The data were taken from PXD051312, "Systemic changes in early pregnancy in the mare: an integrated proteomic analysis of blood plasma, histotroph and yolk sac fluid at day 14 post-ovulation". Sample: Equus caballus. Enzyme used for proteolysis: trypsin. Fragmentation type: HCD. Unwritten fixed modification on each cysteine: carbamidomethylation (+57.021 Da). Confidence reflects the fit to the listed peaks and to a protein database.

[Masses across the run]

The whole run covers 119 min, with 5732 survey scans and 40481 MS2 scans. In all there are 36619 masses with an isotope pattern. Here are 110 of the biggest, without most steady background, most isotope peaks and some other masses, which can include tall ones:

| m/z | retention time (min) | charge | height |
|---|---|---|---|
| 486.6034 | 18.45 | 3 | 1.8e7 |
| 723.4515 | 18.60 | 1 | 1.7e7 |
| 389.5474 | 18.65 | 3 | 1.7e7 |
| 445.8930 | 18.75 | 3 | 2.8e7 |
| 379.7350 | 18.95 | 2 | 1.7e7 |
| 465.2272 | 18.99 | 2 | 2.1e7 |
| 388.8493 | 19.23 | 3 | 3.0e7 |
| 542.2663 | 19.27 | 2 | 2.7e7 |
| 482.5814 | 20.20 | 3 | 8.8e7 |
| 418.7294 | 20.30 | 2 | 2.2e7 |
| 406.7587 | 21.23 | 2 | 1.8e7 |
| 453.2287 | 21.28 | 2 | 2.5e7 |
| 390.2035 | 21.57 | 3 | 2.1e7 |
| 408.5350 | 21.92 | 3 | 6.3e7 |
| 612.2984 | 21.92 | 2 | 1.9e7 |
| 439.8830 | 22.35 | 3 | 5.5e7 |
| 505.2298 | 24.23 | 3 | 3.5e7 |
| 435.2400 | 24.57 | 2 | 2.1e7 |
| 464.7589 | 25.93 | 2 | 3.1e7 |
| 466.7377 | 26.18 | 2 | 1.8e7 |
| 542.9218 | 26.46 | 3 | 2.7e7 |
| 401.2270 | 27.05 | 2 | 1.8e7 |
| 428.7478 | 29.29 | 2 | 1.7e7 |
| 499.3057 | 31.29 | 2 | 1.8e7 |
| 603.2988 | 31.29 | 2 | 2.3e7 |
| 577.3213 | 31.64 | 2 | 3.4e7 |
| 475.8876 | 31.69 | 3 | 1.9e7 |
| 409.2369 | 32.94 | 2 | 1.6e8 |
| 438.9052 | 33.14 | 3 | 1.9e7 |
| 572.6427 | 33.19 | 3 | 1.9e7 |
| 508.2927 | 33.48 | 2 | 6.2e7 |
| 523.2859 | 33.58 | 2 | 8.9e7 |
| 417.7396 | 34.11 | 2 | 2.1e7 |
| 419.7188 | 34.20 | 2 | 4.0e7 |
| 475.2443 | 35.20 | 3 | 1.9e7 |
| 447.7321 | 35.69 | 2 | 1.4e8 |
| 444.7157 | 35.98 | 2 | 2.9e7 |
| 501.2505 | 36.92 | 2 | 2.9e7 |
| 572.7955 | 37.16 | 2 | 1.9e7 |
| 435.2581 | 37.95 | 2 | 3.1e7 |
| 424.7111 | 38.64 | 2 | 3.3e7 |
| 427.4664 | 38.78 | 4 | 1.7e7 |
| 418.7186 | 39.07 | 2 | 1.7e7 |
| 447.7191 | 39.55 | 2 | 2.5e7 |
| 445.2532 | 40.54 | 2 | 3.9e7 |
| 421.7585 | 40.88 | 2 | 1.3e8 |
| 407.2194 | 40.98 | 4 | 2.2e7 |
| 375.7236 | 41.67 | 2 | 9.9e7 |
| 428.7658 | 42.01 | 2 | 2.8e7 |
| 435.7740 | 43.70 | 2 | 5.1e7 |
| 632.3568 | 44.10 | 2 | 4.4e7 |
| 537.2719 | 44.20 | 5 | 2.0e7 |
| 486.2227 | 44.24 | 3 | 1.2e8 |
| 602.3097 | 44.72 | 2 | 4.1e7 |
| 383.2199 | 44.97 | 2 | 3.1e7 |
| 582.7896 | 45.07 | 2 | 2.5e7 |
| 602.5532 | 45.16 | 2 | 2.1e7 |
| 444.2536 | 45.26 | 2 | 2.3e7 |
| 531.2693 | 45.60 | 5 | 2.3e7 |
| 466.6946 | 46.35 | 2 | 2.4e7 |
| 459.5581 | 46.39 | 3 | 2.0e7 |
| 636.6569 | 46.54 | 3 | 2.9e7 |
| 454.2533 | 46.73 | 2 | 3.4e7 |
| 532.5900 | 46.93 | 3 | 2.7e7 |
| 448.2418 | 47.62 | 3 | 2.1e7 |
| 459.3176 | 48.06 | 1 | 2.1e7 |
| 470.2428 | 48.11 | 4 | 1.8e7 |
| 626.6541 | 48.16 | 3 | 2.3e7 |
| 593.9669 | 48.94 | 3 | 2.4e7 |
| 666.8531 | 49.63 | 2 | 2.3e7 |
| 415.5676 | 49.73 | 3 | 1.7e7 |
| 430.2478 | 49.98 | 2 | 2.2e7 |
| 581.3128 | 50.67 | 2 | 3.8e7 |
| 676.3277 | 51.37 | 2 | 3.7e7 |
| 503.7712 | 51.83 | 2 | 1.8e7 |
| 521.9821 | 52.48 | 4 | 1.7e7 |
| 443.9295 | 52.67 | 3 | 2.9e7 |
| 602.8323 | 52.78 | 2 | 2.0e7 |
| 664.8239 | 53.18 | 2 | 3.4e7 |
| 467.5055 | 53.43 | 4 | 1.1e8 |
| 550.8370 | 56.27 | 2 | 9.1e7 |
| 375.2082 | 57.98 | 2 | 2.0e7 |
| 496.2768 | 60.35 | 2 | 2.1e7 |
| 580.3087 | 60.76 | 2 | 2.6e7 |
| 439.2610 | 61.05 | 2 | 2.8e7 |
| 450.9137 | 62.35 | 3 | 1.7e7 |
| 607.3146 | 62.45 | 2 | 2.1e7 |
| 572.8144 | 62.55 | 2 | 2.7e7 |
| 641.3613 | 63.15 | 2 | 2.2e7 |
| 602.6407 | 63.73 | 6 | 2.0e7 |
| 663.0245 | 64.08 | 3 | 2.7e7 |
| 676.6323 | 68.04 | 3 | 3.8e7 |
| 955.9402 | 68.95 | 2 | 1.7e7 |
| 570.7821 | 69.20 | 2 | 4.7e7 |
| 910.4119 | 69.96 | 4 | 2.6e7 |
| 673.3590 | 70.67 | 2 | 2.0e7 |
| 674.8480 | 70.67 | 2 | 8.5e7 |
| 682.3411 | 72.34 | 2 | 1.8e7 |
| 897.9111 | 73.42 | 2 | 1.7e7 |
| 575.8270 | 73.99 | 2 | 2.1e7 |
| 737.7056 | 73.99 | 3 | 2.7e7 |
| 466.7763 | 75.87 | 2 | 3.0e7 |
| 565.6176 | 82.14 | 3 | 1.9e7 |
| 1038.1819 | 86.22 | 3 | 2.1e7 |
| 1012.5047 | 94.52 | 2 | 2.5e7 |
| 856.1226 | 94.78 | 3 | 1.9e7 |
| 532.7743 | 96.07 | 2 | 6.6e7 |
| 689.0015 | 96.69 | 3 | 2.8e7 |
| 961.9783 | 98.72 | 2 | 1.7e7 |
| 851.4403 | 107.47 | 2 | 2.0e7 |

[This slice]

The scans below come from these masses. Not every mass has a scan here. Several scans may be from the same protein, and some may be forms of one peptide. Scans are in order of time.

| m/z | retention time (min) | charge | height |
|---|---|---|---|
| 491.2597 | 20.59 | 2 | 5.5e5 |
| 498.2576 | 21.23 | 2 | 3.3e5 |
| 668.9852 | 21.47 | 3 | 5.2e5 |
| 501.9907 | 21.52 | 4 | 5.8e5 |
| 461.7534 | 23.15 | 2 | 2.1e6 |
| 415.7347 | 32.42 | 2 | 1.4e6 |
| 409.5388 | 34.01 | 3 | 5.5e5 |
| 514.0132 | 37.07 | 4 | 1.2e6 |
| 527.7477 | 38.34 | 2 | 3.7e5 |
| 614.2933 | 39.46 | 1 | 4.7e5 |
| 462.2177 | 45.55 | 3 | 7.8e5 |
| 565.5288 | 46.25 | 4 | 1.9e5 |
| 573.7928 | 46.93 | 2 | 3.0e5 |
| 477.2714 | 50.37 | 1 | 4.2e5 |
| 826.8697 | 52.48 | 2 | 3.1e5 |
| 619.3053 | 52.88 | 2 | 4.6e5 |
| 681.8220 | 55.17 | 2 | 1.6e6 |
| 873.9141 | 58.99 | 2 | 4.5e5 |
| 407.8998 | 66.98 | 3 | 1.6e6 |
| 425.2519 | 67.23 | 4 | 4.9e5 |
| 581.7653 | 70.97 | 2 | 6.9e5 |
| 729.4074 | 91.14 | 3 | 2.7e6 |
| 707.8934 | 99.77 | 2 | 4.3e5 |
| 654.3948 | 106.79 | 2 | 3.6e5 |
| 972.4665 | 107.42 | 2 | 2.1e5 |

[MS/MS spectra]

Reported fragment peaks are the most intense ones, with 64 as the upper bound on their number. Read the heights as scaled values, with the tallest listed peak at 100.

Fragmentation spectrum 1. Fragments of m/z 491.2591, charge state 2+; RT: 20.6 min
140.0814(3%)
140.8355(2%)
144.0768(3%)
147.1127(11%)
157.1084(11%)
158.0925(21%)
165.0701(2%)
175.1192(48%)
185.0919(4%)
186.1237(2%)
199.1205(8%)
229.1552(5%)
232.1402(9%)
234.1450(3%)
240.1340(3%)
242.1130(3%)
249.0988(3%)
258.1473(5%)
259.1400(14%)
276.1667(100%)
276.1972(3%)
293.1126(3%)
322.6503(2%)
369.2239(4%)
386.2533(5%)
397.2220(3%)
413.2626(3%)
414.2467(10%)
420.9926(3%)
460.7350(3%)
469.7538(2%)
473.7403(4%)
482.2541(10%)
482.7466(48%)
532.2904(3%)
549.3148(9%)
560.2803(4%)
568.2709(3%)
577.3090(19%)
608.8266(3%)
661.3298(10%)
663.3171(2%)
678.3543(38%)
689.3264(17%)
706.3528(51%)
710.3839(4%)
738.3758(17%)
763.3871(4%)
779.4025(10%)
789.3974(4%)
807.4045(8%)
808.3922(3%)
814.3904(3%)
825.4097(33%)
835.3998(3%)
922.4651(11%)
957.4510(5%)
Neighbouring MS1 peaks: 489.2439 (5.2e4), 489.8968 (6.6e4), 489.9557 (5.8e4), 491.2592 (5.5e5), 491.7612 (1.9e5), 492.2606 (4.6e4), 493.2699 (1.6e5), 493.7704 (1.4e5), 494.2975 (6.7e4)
Explained peaks: y1-H2O 157.1084, y1-NH3 158.0925, y1 175.1192, internal SGI-H2O 240.1340, internal SGI 258.1473, y2-NH3 259.1400, y2 276.1667, internal YE 293.1126, a4 386.2533, b4-NH3 397.2220, b4 414.2467, precursor-H2O++ 482.2541, precursor-NH3++ 482.7466, a5 549.3148, b5-NH3 560.2803, y4 568.2709, b5 577.3090, a6 678.3543, b6-NH3 689.3264, b6 706.3528, y6 738.3758, a7 779.4025, b7 807.4045, y7 825.4097
Hits:
* RSGIYETR | very strong
Source protein: AP-2 complex subunit mu (AP2M1, A0A5F5PGP7)

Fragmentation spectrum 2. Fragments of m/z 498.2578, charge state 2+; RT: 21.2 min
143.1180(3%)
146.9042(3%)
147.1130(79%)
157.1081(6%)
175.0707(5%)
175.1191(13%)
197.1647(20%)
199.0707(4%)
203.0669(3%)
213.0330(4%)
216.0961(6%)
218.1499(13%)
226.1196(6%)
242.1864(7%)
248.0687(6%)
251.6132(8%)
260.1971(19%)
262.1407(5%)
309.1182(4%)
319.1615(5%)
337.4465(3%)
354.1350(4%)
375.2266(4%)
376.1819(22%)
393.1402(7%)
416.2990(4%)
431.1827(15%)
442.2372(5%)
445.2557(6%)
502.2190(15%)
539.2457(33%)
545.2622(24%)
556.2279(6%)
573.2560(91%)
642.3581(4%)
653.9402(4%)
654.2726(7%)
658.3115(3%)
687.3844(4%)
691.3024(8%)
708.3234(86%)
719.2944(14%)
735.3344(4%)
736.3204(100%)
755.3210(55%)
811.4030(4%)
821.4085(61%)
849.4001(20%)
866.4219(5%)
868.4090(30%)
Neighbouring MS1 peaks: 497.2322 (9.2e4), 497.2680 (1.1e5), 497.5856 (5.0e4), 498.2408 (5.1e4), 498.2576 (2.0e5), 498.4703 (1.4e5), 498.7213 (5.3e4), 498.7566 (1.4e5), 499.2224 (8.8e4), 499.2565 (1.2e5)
Explained peaks: y1 147.1130, y2-H2O 242.1864, b4++ 251.6132, y2 260.1971, b3 431.1827, b4 502.2190, a5 545.2622, b5-NH3 556.2279, b5 573.2560, a6 708.3234, b6-NH3 719.2944, b6 736.3204, a7 821.4085, b7 849.4001
Hits:
* RNCAAYLK | very strong
Source protein: Myosin-9 (MYH9, F6X485)

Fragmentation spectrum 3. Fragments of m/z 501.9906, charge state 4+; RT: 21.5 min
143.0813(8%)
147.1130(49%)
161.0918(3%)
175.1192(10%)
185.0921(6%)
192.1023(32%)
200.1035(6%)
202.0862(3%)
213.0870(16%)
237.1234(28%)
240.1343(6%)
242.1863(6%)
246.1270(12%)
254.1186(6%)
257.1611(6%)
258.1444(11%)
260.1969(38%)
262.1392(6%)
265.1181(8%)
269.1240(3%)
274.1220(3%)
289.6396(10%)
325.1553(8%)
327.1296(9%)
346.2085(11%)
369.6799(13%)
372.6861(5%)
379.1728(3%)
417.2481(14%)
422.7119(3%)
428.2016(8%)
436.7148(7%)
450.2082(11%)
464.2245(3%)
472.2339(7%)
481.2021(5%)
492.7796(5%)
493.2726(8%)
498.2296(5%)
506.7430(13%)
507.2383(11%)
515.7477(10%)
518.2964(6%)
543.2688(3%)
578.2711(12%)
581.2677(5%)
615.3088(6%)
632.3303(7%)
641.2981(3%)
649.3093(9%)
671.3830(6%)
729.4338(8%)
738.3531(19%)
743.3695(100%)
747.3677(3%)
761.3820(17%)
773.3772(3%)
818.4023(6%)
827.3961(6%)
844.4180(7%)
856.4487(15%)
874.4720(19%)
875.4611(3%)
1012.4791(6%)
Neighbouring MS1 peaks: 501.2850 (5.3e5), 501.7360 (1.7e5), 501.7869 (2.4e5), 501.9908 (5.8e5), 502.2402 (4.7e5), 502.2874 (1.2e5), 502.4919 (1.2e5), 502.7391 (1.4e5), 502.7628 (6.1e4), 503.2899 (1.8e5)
Explained peaks: y1 147.1130, b2-H2O 240.1343, y2-H2O 257.1611, b2 258.1444, internal PDN 327.1296, y3 346.2085, b6++ 372.6861, y4 417.2481, y8++ 422.7119, b7-NH3++ 428.2016, b7++ 436.7148, b8++ 472.2339, b9-H2O++ 506.7430, b9-NH3++ 507.2383, b9++ 515.7477, y5 518.2964, b10++ 581.2677, y6-NH3 615.3088, y6 632.3303, y7 747.3677, y8-NH3 827.3961, y8 844.4180, b9-H2O 1012.4791
Hits:
* KERNTDQASMPDNTAAQK | very strong
Source protein: Myosin-9 (MYH9, F6X485)

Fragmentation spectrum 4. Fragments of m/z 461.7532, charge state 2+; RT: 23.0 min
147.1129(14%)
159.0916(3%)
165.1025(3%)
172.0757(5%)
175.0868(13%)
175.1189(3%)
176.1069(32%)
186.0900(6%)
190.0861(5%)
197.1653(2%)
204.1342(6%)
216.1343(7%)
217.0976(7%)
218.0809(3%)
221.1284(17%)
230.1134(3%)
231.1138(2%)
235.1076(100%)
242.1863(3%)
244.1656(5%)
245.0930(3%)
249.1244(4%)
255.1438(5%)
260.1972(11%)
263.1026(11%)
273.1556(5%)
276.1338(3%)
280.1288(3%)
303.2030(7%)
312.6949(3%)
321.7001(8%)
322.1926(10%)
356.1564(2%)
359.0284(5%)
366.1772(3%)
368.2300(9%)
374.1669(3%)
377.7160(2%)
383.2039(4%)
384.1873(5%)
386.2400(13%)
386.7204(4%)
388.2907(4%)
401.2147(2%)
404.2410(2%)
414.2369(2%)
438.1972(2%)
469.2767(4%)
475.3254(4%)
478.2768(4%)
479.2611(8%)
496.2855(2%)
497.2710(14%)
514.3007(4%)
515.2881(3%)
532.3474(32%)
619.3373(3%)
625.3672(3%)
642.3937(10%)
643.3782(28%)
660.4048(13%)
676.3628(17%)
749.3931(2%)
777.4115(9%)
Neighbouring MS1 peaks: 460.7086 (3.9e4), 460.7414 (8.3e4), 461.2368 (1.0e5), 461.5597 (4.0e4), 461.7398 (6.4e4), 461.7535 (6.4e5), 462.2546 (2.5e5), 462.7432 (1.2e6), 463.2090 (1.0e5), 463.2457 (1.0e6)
Explained peaks: y1 147.1129, internal SK 216.1343, a2 235.1076, y2-H2O 242.1863, b2-H2O 245.0930, internal GSK-H2O 255.1438, y2 260.1972, b2 263.1026, internal GSK 273.1556, internal FQ 276.1338, y6-H2O++ 321.7001, y6-NH3++ 322.1926, internal GSKL 386.2400, y3 388.2907, internal QGSK 401.2147, y7++ 404.2410, y4 475.3254, y5 532.3474, y6-H2O 642.3937, y6-NH3 643.3782, y6 660.4048
Hits:
* DFQGSKLK | very strong
Source protein: RNA-binding protein EWS (EWSR1, F7B7Z9)

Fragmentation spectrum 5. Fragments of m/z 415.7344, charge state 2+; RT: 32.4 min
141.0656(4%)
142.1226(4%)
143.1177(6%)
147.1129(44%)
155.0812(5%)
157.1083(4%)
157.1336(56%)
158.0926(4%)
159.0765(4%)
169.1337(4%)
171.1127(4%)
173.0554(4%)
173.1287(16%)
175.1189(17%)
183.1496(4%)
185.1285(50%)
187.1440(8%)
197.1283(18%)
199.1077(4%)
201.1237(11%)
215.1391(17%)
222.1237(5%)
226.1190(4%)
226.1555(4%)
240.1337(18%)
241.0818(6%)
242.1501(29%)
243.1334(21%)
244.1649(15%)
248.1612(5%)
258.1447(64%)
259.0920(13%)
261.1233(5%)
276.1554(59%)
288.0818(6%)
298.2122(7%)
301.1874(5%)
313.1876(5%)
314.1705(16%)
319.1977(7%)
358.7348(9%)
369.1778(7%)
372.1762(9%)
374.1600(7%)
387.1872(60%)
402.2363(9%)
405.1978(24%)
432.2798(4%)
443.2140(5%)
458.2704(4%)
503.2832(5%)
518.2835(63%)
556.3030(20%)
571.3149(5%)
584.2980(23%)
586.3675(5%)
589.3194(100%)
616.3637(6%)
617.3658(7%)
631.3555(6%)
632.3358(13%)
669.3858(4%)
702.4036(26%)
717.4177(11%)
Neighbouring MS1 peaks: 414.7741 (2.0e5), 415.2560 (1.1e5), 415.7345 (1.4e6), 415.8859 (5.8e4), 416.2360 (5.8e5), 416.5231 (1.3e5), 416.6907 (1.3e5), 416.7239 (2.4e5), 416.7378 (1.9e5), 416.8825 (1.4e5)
Explained peaks: y1 147.1129, internal AL-CO 157.1336, internal AL 185.1285, internal EE-H2O 241.0818, b3 242.1501, internal LE 243.1334, y2-H2O 258.1447, internal EE 259.0920, y2 276.1554, internal LAL 298.2122, b4 313.1876, internal ALE 314.1705, internal LEE 372.1762, y3-H2O 387.1872, y3 405.1978, internal ALEE 443.2140, y4 518.2835, y5-H2O 571.3149, y5 589.3194, y6 702.4036
Hits:
* GALALEEK | strong
Source protein: Myosin-9 (MYH9, F6X485)
Probable co-eluting peptide: ITITTGPK/2 at m/z 415.75, with b2 215.1391, y2 244.1649, y3 301.1874, y4 402.2363, y5 503.2832, y6 616.3637, y7 717.4177

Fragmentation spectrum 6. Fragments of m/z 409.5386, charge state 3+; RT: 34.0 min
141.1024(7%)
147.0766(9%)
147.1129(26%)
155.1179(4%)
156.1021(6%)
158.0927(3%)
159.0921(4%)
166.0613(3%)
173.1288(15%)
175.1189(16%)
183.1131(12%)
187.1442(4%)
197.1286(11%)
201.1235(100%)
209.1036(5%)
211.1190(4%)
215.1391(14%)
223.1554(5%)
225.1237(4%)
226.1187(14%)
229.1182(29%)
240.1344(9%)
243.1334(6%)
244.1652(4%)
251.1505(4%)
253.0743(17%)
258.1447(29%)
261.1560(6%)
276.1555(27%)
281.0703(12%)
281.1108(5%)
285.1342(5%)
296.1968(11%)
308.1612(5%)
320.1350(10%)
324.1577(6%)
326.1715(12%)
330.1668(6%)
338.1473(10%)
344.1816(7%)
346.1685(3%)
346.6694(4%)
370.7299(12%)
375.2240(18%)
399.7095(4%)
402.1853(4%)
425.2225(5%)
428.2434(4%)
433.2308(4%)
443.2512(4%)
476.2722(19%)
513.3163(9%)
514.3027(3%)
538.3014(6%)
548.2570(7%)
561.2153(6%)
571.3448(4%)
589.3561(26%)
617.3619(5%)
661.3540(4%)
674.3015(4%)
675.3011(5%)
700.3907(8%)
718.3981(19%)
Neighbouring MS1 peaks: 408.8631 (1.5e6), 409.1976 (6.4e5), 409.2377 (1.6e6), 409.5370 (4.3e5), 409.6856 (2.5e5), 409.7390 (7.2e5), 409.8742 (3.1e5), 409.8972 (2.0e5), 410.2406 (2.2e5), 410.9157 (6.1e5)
Explained peaks: y1 147.1129, a2 201.1235, b2 229.1182, y2 261.1560, internal EAH-H2O 320.1350, a3 330.1668, internal EAH 338.1473, y7++ 399.7095, y6 661.3540
Hits:
* DLEAHIDTANK | very strong
Source protein: Myosin-9 (MYH9, F6X485)

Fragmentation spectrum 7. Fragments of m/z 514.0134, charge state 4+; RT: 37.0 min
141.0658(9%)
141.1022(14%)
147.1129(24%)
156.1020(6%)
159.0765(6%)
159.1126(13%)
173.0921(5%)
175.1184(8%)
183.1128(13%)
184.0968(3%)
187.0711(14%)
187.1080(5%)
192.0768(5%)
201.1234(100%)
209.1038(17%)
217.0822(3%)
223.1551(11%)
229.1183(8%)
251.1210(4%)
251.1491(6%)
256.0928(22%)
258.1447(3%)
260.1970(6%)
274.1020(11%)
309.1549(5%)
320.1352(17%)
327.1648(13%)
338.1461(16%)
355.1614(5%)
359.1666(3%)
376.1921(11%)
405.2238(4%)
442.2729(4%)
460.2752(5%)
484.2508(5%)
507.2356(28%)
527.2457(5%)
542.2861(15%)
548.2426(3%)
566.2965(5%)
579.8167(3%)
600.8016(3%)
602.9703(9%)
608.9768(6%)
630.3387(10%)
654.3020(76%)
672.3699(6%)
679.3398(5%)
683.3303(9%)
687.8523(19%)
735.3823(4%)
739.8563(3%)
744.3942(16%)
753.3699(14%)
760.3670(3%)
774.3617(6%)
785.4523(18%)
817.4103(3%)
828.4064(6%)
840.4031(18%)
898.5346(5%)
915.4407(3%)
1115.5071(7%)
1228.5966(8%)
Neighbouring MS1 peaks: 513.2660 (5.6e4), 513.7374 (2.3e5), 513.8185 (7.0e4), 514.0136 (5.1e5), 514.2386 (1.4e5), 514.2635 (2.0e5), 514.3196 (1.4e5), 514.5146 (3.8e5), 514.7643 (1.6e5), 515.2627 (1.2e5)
Explained peaks: y1 147.1129, a2 201.1234, b2 229.1183, y2 260.1970, internal EAH-H2O 320.1352, internal EAH 338.1461, y4 460.2752, y14+++ 542.2861, b5-H2O 548.2426, y10++ 579.8167, y16+++ 608.9768, y11++ 630.3387, b6 679.3398, y12++ 687.8523, y13-H2O++ 735.3823, y13++ 744.3942
Hits:
* DLEAHIDTANKNRDEAIK | very strong
Source protein: Myosin-9 (MYH9, F6X485)

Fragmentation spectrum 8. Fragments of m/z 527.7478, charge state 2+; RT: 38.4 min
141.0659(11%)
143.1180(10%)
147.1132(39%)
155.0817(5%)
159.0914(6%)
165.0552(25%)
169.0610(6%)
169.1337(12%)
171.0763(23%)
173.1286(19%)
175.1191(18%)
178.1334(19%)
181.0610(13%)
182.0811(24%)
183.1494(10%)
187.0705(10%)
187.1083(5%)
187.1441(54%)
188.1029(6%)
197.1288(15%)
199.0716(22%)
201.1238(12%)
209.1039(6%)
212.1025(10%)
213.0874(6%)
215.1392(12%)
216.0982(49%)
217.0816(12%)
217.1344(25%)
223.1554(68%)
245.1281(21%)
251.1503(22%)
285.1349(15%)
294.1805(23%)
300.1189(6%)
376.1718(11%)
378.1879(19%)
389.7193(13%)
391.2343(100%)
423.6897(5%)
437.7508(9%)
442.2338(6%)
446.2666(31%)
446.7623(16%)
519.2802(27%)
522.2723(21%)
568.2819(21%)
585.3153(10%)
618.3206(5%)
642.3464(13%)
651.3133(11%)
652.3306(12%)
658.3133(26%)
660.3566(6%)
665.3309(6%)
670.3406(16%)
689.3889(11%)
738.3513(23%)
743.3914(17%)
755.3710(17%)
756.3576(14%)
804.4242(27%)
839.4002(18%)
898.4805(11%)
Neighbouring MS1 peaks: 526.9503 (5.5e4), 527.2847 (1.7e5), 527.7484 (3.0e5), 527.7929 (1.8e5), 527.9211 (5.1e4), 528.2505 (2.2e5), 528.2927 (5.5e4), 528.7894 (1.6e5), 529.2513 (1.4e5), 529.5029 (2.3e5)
Explained peaks: y1 147.1132, a2 188.1029, b2-NH3 199.0716, b2 216.0982, y2 294.1805, b3-NH3 300.1189, internal MPF 376.1718, y3 391.2343, y4 522.2723, y5 651.3133, y6 738.3513, y7 839.4002
Hits:
* TNTSEMPFK | very strong
Source protein: Serpin B8 (SERPINB9, A0A9L0RGU0)

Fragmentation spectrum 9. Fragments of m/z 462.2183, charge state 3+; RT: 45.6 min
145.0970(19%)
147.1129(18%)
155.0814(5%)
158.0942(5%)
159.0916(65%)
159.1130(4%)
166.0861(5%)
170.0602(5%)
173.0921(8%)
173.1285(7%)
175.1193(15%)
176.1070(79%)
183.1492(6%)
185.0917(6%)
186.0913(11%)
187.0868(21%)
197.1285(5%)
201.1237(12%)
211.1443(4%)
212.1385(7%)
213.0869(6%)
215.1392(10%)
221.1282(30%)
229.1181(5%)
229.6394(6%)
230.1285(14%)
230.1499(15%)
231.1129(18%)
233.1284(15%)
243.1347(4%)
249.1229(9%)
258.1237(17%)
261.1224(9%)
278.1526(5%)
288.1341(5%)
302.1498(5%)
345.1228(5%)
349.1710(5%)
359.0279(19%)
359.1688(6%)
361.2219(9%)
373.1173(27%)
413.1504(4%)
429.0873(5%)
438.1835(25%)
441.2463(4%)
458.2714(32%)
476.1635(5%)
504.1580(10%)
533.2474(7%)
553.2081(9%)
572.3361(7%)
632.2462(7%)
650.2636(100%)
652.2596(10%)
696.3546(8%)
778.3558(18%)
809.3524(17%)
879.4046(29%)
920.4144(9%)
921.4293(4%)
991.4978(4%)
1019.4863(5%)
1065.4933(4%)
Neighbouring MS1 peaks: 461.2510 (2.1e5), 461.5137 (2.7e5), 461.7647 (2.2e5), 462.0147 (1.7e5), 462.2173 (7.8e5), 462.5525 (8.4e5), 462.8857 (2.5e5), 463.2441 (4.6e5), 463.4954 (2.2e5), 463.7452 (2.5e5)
Explained peaks: internal TA-CO 145.0970, y1 147.1129, internal TA-H2O 155.0814, imm(W) 159.0916, internal TA 173.0921, internal PD-CO 185.0917, internal TK-H2O 212.1385, internal PD 213.0869, a2 221.1282, internal AW-CO 230.1285, internal TK 230.1499, b2-H2O 231.1129, b2 249.1229, internal AW 258.1237, y2 278.1526, internal WT 288.1341, b3-H2O 302.1498, internal TAW 359.1688, internal PDC 373.1173, y3 438.1835, internal PDCM 504.1580, y8++ 533.2474, y4 553.2081, y5-H2O 632.2462, y5 650.2636, y6 778.3558, y7 879.4046, y8 1065.4933
Hits:
* FTAWTKPDCMK | very strong
Source protein: Serpin B8 (SERPINB9, A0A9L0RGU0)

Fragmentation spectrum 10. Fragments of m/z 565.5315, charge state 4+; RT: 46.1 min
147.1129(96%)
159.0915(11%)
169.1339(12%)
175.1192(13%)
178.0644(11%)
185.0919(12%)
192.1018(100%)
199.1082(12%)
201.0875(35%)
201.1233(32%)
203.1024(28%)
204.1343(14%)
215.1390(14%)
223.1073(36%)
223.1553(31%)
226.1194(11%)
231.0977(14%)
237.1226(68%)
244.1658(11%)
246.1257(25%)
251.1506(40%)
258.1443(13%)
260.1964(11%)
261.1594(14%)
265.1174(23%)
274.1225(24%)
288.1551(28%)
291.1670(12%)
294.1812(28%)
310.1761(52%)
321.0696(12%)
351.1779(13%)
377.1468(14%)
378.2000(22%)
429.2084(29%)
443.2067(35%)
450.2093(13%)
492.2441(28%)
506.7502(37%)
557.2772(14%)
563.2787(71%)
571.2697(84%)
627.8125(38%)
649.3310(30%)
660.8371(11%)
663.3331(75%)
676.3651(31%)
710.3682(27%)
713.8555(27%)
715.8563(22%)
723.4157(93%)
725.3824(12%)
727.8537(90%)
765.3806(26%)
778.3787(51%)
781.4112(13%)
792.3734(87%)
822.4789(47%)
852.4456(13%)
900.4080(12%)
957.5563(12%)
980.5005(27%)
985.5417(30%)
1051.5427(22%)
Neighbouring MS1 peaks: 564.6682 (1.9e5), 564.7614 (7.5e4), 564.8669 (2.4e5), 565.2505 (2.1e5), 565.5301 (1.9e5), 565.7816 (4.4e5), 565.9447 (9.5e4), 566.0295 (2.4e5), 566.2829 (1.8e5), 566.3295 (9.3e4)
Explained peaks: y1 147.1129, y2 204.1343, y3 291.1670, y4 378.2000, y5 492.2441, b8++ 506.7502, y6 563.2787, b9++ 571.2697, b10++ 627.8125, b11++ 663.3331, y7 676.3651, b12++ 727.8537, b13++ 792.3734
Hits:
* RQAQQERDELAEEIANSSGK | very strong
Source protein: Myosin-9 (MYH9, F6X485)

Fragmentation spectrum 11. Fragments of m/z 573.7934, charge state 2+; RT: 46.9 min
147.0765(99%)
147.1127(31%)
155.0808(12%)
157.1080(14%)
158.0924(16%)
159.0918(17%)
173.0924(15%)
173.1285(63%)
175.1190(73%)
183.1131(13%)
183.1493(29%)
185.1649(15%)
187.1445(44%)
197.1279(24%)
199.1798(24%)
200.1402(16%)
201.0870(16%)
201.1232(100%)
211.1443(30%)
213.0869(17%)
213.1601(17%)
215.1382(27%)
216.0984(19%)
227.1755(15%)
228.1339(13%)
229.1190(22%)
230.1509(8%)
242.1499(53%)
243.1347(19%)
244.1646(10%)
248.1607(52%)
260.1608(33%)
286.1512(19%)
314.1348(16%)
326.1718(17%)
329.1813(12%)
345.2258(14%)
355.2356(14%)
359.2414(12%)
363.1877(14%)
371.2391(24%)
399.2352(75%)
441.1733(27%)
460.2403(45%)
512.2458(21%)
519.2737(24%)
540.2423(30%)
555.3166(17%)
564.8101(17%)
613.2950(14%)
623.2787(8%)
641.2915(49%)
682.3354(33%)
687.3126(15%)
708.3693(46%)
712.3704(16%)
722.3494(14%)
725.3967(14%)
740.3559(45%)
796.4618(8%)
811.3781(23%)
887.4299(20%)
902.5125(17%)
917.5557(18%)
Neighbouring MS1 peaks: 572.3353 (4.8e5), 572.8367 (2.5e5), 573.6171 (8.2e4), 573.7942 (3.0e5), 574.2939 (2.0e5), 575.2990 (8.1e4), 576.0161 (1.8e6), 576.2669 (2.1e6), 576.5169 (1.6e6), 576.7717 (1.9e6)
Explained peaks: y1 147.0765, a2 173.1285, b2-H2O 183.1131, b2 201.1232, y2-H2O 242.1499, y2-NH3 243.1347, y2 260.1608, internal SSHE 441.1733, b5 512.2458, a6 613.2950, b6-H2O 623.2787, b6 641.2915, b7-H2O 722.3494, b7 740.3559, b8 887.4299
Hits:
* TVSSHEVFLQ | very strong
Source protein: Sorting nexin (SNX5, A0A9L0TA91)

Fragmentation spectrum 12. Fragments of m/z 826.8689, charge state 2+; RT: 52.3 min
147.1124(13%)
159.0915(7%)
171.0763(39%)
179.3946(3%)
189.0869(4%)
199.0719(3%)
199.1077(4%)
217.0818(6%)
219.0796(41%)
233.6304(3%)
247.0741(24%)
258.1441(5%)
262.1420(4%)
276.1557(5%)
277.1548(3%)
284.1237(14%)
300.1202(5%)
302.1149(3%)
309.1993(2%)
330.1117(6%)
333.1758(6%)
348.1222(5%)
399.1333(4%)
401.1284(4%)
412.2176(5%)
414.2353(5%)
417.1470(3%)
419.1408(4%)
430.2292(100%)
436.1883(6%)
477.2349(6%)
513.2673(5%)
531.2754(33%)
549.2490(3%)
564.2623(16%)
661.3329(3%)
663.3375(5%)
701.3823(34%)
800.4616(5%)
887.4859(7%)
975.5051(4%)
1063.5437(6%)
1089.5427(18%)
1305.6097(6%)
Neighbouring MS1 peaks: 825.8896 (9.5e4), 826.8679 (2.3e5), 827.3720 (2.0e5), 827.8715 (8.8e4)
Explained peaks: y1 147.1124, internal TS-H2O 171.0763, internal TS 189.0869, internal SE-H2O 199.0719, internal TP 199.1077, internal SE 217.0818, a2 219.0796, b2 247.0741, y2-H2O 258.1441, y2 276.1557, internal PGE 284.1237, b3-H2O 330.1117, y3 333.1758, b3 348.1222, y4-H2O 412.2176, b4-H2O 417.1470, internal SESD 419.1408, y4 430.2292, y5-H2O 513.2673, y5 531.2754, y7 701.3823, y9 887.4859, y11 1089.5427, y13 1305.6097
Hits:
* DMTSESDSVGLTPGEK | very strong
Source protein: DNA mismatch repair protein (MSH6, A0A3Q2ID12)

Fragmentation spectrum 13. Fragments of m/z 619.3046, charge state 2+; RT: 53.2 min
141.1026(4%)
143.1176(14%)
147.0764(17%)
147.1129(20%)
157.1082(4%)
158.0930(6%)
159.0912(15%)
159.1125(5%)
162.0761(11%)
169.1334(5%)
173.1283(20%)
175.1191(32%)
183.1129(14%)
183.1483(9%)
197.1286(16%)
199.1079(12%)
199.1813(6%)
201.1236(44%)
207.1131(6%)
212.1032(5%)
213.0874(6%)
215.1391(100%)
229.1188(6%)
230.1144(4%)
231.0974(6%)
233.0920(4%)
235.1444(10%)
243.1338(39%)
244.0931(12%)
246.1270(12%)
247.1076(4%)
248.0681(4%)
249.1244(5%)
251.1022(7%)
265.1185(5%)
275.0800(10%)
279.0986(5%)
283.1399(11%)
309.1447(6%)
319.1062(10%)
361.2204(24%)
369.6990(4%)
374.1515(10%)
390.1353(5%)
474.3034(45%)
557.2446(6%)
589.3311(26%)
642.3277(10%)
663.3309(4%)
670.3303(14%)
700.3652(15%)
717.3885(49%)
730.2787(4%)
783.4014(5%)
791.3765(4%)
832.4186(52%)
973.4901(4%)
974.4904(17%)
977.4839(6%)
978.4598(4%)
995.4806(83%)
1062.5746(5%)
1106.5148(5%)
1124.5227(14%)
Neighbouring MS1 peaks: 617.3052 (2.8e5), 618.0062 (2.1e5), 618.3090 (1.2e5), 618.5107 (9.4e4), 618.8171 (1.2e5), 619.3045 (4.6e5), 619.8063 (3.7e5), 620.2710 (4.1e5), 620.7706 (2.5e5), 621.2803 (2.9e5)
Explained peaks: y1-H2O 157.1082, y1-NH3 158.0930, internal LS-CO 173.1283, y1 175.1191, internal LS-H2O 183.1129, internal LS 201.1236, a2 215.1391, internal DL 229.1188, b2 243.1338, internal DQ 244.0931, internal YD-CO 251.1022, internal YD 279.0986, y3 361.2204, y4 474.3034, y5 589.3311, y6-NH3 700.3652, y6 717.3885, y7 832.4186, y8-NH3 978.4598, y8 995.4806, y9-H2O 1106.5148, y9 1124.5227
Hits:
* LEYDQDLSVR | very strong
Source protein: Sorting nexin (SNX5, A0A9L0TA91)

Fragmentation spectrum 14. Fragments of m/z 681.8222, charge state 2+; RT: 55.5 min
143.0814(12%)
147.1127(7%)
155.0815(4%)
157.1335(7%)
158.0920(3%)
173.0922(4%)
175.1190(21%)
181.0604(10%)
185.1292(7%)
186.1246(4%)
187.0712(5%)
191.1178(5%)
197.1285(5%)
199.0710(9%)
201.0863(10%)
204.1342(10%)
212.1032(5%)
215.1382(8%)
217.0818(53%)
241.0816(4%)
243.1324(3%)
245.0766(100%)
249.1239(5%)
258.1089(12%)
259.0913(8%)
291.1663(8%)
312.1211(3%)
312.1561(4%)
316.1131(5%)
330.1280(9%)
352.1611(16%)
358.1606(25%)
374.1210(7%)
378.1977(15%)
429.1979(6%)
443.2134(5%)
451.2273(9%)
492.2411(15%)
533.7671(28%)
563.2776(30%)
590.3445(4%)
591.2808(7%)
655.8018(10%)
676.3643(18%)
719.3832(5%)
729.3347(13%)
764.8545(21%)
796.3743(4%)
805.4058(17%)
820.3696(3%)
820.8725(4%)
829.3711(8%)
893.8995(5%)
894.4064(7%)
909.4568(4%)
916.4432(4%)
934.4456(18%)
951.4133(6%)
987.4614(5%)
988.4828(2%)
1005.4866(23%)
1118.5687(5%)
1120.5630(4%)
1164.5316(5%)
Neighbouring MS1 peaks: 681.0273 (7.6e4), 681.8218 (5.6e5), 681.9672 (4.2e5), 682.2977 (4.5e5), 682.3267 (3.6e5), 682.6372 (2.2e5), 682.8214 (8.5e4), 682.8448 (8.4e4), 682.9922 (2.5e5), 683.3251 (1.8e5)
Relative to scan 10, the neutral mass is about 896.47 Da lighter. Recurring here: that scan's y1, y2, y3, y4, y5, y6 and y7.
Explained peaks: y1 147.1127, internal LA-CO 157.1335, internal AE-CO 173.0922, internal LA 185.1292, y2-H2O 186.1246, internal AE 201.0863, y2 204.1342, internal EL-CO 215.1382, a2 217.0818, internal EE-H2O 241.0816, internal EL 243.1324, b2 245.0766, internal EE 259.0913, y3 291.1663, internal AEE-H2O 312.1211, internal AEE 330.1280, b3 358.1606, y4 378.1977, b4 429.1979, internal ELAE 443.2134, y5 492.2411, y6 563.2776, y7 676.3643, y8 805.4058, y9-H2O 916.4432, y9 934.4456, y10 1005.4866, y11 1118.5687
Hits:
* DELAEEIANSSGK | very strong
Source protein: Myosin-9 (MYH9, F6X485)

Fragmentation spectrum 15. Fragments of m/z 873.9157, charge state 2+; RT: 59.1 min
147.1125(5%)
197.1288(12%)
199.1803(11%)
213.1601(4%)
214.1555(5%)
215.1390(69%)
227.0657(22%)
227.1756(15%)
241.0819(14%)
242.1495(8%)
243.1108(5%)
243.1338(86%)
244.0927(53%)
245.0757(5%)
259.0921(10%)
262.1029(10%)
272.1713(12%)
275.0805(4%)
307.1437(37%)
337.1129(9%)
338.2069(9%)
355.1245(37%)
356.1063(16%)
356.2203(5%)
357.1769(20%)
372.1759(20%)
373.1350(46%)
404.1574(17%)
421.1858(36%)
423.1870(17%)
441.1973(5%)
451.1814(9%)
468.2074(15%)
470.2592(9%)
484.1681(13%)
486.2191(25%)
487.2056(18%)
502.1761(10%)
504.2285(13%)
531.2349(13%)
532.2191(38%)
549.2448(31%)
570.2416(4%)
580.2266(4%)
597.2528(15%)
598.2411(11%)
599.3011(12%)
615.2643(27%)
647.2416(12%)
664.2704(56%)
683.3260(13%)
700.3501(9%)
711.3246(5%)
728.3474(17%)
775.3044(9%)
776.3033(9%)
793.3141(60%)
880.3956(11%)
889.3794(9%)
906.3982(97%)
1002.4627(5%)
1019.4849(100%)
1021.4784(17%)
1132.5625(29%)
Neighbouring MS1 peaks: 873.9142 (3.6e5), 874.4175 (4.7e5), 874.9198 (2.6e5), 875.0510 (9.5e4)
Explained peaks: y1 147.1125, internal II-CO 199.1803, internal QI-CO 214.1555, a2 215.1390, internal ED-H2O 227.0657, internal II 227.1756, internal EE-H2O 241.0819, internal QI 242.1495, internal QN 243.1108, b2 243.1338, internal DQ 244.0927, internal ED 245.0757, internal EE 259.0921, internal NC 275.0805, y2 307.1437, internal ILE-H2O 338.2069, internal EDQ-H2O 355.1245, internal ILE 356.2203, internal DQI 357.1769, b3 372.1759, internal EDQ 373.1350, y3-NH3 404.1574, y3 421.1858, internal DQII 470.2592, internal EDQI 486.2191, b4 487.2056, internal EEDQ 502.1761, y4-H2O 531.2349, y4-NH3 532.2191, y4 549.2448, b5-H2O 597.2528, b5-NH3 598.2411, b5 615.2643, y5-NH3 647.2416, y5 664.2704, a6 700.3501, b6-NH3 711.3246, b6 728.3474, y6-H2O 775.3044, y6 793.3141, y7-NH3 889.3794, y7 906.3982, y8-NH3 1002.4627, y8 1019.4849, y9 1132.5625
Hits:
* LEEDQIILEDQNCK | very strong
Source protein: Myosin-9 (MYH9, F6X485)

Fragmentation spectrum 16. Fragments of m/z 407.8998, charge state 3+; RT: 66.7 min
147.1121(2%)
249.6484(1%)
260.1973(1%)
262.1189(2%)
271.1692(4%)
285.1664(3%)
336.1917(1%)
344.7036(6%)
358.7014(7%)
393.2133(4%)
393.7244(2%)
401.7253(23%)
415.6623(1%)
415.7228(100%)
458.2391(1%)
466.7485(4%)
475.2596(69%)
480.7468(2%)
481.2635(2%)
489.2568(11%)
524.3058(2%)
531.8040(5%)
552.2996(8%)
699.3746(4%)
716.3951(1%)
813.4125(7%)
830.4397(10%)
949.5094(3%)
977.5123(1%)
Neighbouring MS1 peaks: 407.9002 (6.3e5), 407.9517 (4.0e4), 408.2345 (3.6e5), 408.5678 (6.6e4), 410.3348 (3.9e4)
Explained peaks: nothing assigned
Hits: no reliable match

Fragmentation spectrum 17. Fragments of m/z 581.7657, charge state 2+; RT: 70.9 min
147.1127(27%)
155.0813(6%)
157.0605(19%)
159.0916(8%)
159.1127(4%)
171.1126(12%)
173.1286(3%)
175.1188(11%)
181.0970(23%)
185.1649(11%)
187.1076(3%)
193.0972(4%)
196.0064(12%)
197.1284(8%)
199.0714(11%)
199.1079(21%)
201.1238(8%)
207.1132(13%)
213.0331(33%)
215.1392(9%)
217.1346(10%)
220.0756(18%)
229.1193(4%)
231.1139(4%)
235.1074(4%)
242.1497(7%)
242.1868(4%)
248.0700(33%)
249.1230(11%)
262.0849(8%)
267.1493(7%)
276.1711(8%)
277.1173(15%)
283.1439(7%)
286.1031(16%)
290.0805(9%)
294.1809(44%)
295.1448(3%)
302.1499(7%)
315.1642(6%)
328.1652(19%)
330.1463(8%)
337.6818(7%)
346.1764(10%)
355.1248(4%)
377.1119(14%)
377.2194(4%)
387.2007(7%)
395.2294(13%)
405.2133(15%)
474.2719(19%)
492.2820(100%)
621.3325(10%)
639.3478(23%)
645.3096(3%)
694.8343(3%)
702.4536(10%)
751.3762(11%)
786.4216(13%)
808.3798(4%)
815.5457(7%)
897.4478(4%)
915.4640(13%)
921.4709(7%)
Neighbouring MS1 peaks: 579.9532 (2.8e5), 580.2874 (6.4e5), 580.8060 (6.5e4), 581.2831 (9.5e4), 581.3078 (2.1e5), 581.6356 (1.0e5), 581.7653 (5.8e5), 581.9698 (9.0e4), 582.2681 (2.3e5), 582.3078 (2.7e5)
Explained peaks: y1 147.1127, internal PT-CO 171.1126, internal PT-H2O 181.0970, internal PT 199.1079, a2 220.0756, internal TF-H2O 231.1139, b2 248.0700, internal TF 249.1230, internal CE-CO 262.0849, internal FF-CO 267.1493, y2-H2O 276.1711, internal EF 277.1173, internal CE 290.0805, y2 294.1809, internal FF 295.1448, internal FPT-H2O 328.1652, internal FPT 346.1764, b3 377.1119, y3-H2O 377.2194, y3 395.2294, y4-H2O 474.2719, y4 492.2820, y5 639.3478, y6 786.4216, y7-H2O 897.4478, y7 915.4640
Hits:
* SCEFFPTFK | very strong
Source protein: Serpin B8 (SERPINB9, A0A9L0RGU0)

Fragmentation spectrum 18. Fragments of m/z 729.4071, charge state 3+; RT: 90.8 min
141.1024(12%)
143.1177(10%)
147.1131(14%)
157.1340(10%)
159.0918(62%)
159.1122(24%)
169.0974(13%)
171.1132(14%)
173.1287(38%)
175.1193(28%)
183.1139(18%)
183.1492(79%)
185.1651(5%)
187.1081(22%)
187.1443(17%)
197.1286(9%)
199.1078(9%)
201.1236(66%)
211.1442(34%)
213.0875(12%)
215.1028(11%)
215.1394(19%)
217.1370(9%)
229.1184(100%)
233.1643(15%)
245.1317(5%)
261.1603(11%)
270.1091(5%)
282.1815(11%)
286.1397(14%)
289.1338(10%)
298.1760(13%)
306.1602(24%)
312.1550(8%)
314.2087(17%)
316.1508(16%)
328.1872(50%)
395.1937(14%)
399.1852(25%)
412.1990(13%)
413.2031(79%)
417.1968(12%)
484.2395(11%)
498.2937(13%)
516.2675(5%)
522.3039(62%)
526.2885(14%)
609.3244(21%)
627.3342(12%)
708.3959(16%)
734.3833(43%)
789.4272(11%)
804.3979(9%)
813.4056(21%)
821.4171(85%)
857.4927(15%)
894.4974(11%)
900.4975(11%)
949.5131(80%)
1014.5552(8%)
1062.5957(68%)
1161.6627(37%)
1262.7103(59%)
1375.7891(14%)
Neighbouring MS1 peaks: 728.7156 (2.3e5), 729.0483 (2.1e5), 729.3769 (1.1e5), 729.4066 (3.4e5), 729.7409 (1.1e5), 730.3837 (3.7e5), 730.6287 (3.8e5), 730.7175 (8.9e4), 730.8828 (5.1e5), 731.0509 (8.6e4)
Explained peaks: internal AP-CO 141.1024, internal VA-CO 143.1177, internal AP 169.0974, internal VA 171.1132, y1 175.1193, internal PI-CO 183.1492, internal DV-CO 187.1081, internal IT-CO 187.1443, internal IT-H2O 197.1286, a2 201.1236, internal PI 211.1442, internal PD 213.0875, internal DV 215.1028, internal IT 215.1394, b2 229.1184, internal API 282.1815, internal DVA 286.1397, internal PIS 298.1760, internal ITV 314.2087, internal ISD 316.1508, b3 328.1872, internal PISD 413.2031, internal SDIT 417.1968, y4 522.3039, internal PISDI 526.2885, internal PISDIT 627.3342, y6 734.3833, y14++ 789.4272, y7 821.4171, y16++ 894.4974, y8 949.5131, y9 1062.5957, y10 1161.6627, y11 1262.7103, y12 1375.7891
Hits:
* LDVAPISDITVIKSPDTFVR | very strong
Source protein: Electron transfer flavoprotein subunit alpha (ETFA, A0A5F5PT04)

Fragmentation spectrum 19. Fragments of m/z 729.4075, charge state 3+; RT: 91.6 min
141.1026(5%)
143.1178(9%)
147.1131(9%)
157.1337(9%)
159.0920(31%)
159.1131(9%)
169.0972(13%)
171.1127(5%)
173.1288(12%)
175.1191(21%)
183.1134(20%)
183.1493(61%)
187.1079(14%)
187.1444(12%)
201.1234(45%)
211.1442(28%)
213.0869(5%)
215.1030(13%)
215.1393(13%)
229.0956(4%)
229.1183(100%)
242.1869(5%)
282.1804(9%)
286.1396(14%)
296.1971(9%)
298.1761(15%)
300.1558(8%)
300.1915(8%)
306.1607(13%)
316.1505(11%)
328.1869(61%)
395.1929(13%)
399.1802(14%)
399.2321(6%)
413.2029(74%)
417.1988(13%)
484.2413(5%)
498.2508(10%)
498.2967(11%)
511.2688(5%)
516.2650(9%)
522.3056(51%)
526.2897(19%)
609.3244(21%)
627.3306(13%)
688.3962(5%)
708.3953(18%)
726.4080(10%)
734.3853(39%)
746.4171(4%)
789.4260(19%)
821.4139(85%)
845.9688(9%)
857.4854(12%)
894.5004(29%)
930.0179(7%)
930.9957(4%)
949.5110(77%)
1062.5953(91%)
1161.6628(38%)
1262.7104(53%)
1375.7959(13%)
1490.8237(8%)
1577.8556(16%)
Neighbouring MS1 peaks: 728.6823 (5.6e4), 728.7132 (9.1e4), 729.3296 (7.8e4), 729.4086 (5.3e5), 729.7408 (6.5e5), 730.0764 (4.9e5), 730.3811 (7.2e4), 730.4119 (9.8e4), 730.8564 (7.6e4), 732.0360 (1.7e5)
Same precursor as scan 18. Shared peaks include that scan's y7, y8, y9, y10, y11, y12, y14++ and y16++.
Explained peaks: internal AP-CO 141.1026, internal VA-CO 143.1178, internal AP 169.0972, internal VA 171.1127, y1 175.1191, internal PI-CO 183.1493, internal DV-CO 187.1079, internal IT-CO 187.1444, a2 201.1234, internal PI 211.1442, internal PD 213.0869, internal DV 215.1030, internal IT 215.1393, b2 229.1183, internal IK 242.1869, internal API 282.1804, internal DVA 286.1396, internal PIS 298.1761, a3 300.1915, internal ISD 316.1505, b3 328.1869, internal PISD 413.2029, internal SDIT 417.1988, y4 522.3056, internal PISDI 526.2897, internal PISDIT 627.3306, y12++ 688.3962, y6 734.3853, y14++ 789.4260, y7 821.4139, y15++ 845.9688, y16++ 894.5004, y17++ 930.0179, y8 949.5110, y9 1062.5953, y10 1161.6628, y11 1262.7104, y12 1375.7959, y13 1490.8237, y14 1577.8556
Hits:
* LDVAPISDITVIKSPDTFVR | very strong
Source protein: Electron transfer flavoprotein subunit alpha (ETFA, A0A5F5PT04)

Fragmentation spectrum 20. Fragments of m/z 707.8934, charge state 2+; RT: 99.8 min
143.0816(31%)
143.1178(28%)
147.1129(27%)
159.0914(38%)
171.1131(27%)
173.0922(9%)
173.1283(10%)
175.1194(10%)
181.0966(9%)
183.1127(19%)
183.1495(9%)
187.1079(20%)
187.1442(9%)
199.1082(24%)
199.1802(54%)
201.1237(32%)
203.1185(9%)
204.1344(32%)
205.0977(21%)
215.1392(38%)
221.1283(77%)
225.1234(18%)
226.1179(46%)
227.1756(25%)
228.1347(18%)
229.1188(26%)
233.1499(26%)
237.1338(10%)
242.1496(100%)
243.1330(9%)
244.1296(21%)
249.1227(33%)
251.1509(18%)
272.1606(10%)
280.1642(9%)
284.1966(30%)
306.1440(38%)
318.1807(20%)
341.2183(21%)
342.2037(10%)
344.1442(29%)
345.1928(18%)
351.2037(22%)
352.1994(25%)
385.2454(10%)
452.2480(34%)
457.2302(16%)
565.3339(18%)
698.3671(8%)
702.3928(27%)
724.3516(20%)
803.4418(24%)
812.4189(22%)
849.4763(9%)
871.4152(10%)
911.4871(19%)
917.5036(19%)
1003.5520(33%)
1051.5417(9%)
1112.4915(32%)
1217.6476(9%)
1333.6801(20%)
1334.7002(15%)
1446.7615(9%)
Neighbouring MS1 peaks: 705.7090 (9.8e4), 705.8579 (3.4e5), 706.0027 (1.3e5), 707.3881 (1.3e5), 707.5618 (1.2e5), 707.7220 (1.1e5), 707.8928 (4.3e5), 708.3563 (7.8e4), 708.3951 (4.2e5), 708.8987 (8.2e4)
Explained peaks: y2-H2O 215.1392, b2-NH3 225.1234, y2 233.1499, b2 242.1496, internal TGL 272.1606, internal GLL 284.1966, b3 341.2183, internal VEL 342.2037, y4-H2O 385.2454, b4-H2O 452.2480, internal VELD 457.2302, b5-H2O 565.3339, b6 698.3671, b7 812.4189, b8 911.4871, b10-H2O 1051.5417
Hits:
* LQVELDNVTGLLT | very strong
Source protein: Myosin-9 (MYH9, F6X485)

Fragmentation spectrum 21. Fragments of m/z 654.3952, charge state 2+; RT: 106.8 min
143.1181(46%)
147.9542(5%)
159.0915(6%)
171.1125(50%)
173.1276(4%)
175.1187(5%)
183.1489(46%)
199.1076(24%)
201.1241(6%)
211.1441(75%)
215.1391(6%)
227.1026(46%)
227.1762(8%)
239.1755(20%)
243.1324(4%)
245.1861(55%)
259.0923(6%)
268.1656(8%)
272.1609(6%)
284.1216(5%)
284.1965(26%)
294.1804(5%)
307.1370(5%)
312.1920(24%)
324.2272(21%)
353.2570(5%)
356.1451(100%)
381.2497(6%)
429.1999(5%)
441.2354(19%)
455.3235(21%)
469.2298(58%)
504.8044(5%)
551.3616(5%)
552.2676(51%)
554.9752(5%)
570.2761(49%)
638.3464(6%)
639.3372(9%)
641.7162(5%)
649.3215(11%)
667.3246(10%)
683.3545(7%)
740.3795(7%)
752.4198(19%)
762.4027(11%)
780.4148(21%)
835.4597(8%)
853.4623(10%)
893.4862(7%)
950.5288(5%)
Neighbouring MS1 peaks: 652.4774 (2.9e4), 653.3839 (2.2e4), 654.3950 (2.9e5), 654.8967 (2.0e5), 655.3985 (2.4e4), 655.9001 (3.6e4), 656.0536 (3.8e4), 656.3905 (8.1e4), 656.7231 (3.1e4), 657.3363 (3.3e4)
Explained peaks: a2 143.1181, b2 171.1125, y2-H2O 227.1762, y2 245.1861, b3 284.1965, internal LTP-H2O 294.1804, internal LTP 312.1920, internal LLP 324.2272, a4 353.2570, internal PEE 356.1451, b4 381.2497, internal ELTP 441.2354, y4 455.3235, internal LPEE 469.2298, internal PEELT 570.2761, b6 639.3372, b7 752.4198, b8-H2O 835.4597, b8 853.4623, b9 950.5288
Hits:
* GLLPEELTPLIL | very strong
Source protein: Electron transfer flavoprotein subunit alpha (ETFA, A0A5F5PT04)

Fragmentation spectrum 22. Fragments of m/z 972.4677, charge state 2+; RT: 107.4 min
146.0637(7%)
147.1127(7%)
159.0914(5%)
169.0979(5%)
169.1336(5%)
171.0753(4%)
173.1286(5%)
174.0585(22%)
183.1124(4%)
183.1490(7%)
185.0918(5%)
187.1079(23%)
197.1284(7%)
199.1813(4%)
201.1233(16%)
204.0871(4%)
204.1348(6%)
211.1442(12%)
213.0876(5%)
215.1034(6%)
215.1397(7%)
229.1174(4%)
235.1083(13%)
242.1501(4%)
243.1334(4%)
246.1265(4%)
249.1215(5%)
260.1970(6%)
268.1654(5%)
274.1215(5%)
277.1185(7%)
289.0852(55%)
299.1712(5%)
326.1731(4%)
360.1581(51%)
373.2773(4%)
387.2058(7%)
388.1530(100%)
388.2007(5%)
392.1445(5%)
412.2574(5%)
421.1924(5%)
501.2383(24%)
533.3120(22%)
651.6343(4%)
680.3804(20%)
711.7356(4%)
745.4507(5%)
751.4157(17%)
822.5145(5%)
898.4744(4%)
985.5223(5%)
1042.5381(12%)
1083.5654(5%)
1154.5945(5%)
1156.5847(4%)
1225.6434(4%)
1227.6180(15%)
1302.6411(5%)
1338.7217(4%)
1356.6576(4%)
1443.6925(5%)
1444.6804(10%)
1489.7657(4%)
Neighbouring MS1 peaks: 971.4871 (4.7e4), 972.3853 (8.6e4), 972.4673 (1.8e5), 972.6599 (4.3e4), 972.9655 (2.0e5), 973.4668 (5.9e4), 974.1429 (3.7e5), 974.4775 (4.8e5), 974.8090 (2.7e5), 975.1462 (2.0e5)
Explained peaks: a1 146.0637, y1 147.1127, internal LS-CO 173.1286, b1 174.0585, internal LS-H2O 183.1124, internal DV-CO 187.1079, internal LS 201.1233, internal DV 215.1034, internal SF 235.1083, internal CL-CO 246.1265, y2 260.1970, internal CL 274.1215, b2 289.0852, a3 360.1581, y3 373.2773, internal CLL 387.2058, b3 388.1530, internal FCL 421.1924, b4 501.2383, y4 533.3120, y5 680.3804, y6 751.4157, y8 985.5223, y9 1042.5381, y10 1156.5847, y11 1227.6180, y12 1356.6576, y13 1443.6925
Hits:
* (ac)-MDVLSEANGSFAFCLLK | very strong
Source protein: Serpin B8 (SERPINB9, A0A9L0RGU0)

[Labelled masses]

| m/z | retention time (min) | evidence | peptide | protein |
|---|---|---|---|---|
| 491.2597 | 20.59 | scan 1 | RSGIYETR | AP2M1 |
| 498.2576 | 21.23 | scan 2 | RNCAAYLK | MYH9 |
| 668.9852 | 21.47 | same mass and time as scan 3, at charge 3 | KERNTDQASMPDNTAAQK | MYH9 |
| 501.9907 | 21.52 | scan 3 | KERNTDQASMPDNTAAQK | MYH9 |
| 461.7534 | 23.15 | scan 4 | DFQGSKLK | EWSR1 |
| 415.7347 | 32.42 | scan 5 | GALALEEK | MYH9 |
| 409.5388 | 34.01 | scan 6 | DLEAHIDTANK | MYH9 |
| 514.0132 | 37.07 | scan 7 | DLEAHIDTANKNRDEAIK | MYH9 |
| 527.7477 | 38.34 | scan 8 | TNTSEMPFK | SERPINB9 |
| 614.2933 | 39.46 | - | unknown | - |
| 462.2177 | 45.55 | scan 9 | FTAWTKPDCMK | SERPINB9 |
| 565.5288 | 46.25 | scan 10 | RQAQQERDELAEEIANSSGK | MYH9 |
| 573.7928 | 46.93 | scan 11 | TVSSHEVFLQ | SNX5 |
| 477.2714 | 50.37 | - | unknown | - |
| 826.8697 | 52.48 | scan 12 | DMTSESDSVGLTPGEK | MSH6 |
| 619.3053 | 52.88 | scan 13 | LEYDQDLSVR | SNX5 |
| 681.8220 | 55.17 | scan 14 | DELAEEIANSSGK | MYH9 |
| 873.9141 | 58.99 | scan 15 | LEEDQIILEDQNCK | MYH9 |
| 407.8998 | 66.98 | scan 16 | unknown | - |
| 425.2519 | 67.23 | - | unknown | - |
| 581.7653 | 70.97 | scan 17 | SCEFFPTFK | SERPINB9 |
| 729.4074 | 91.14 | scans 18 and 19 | LDVAPISDITVIKSPDTFVR | ETFA |
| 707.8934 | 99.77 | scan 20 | LQVELDNVTGLLT | MYH9 |
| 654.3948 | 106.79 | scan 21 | GLLPEELTPLIL | ETFA |
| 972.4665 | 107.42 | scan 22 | (ac)-MDVLSEANGSFAFCLLK | SERPINB9 |

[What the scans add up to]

- Scans 2, 3, 5, 6, 7, 10, 14, 15 and 20: 9 peptides of Myosin-9 (MYH9, F6X485). These scans cover residues 356-373, 835-842, 997-1010, 1299-1311, 1642-1659 and 1718-1745 of its 1981 residues.
- Scans 8, 9, 17 and 22: 4 peptides of Serpin B8 (SERPINB9, A0A9L0RGU0). These scans cover residues 7-23, 103-111, 184-192 and 257-267 of its 381 residues.
- Scans 11 and 13: 2 peptides of Sorting nexin (SNX5, A0A9L0TA91). These scans cover residues 139-148 and 166-175 of its 404 residues.
- Scans 18, 19 and 21: 2 peptides of Electron transfer flavoprotein subunit alpha (ETFA, A0A5F5PT04). These scans cover residues 111-122 and 152-171 of its 358 residues.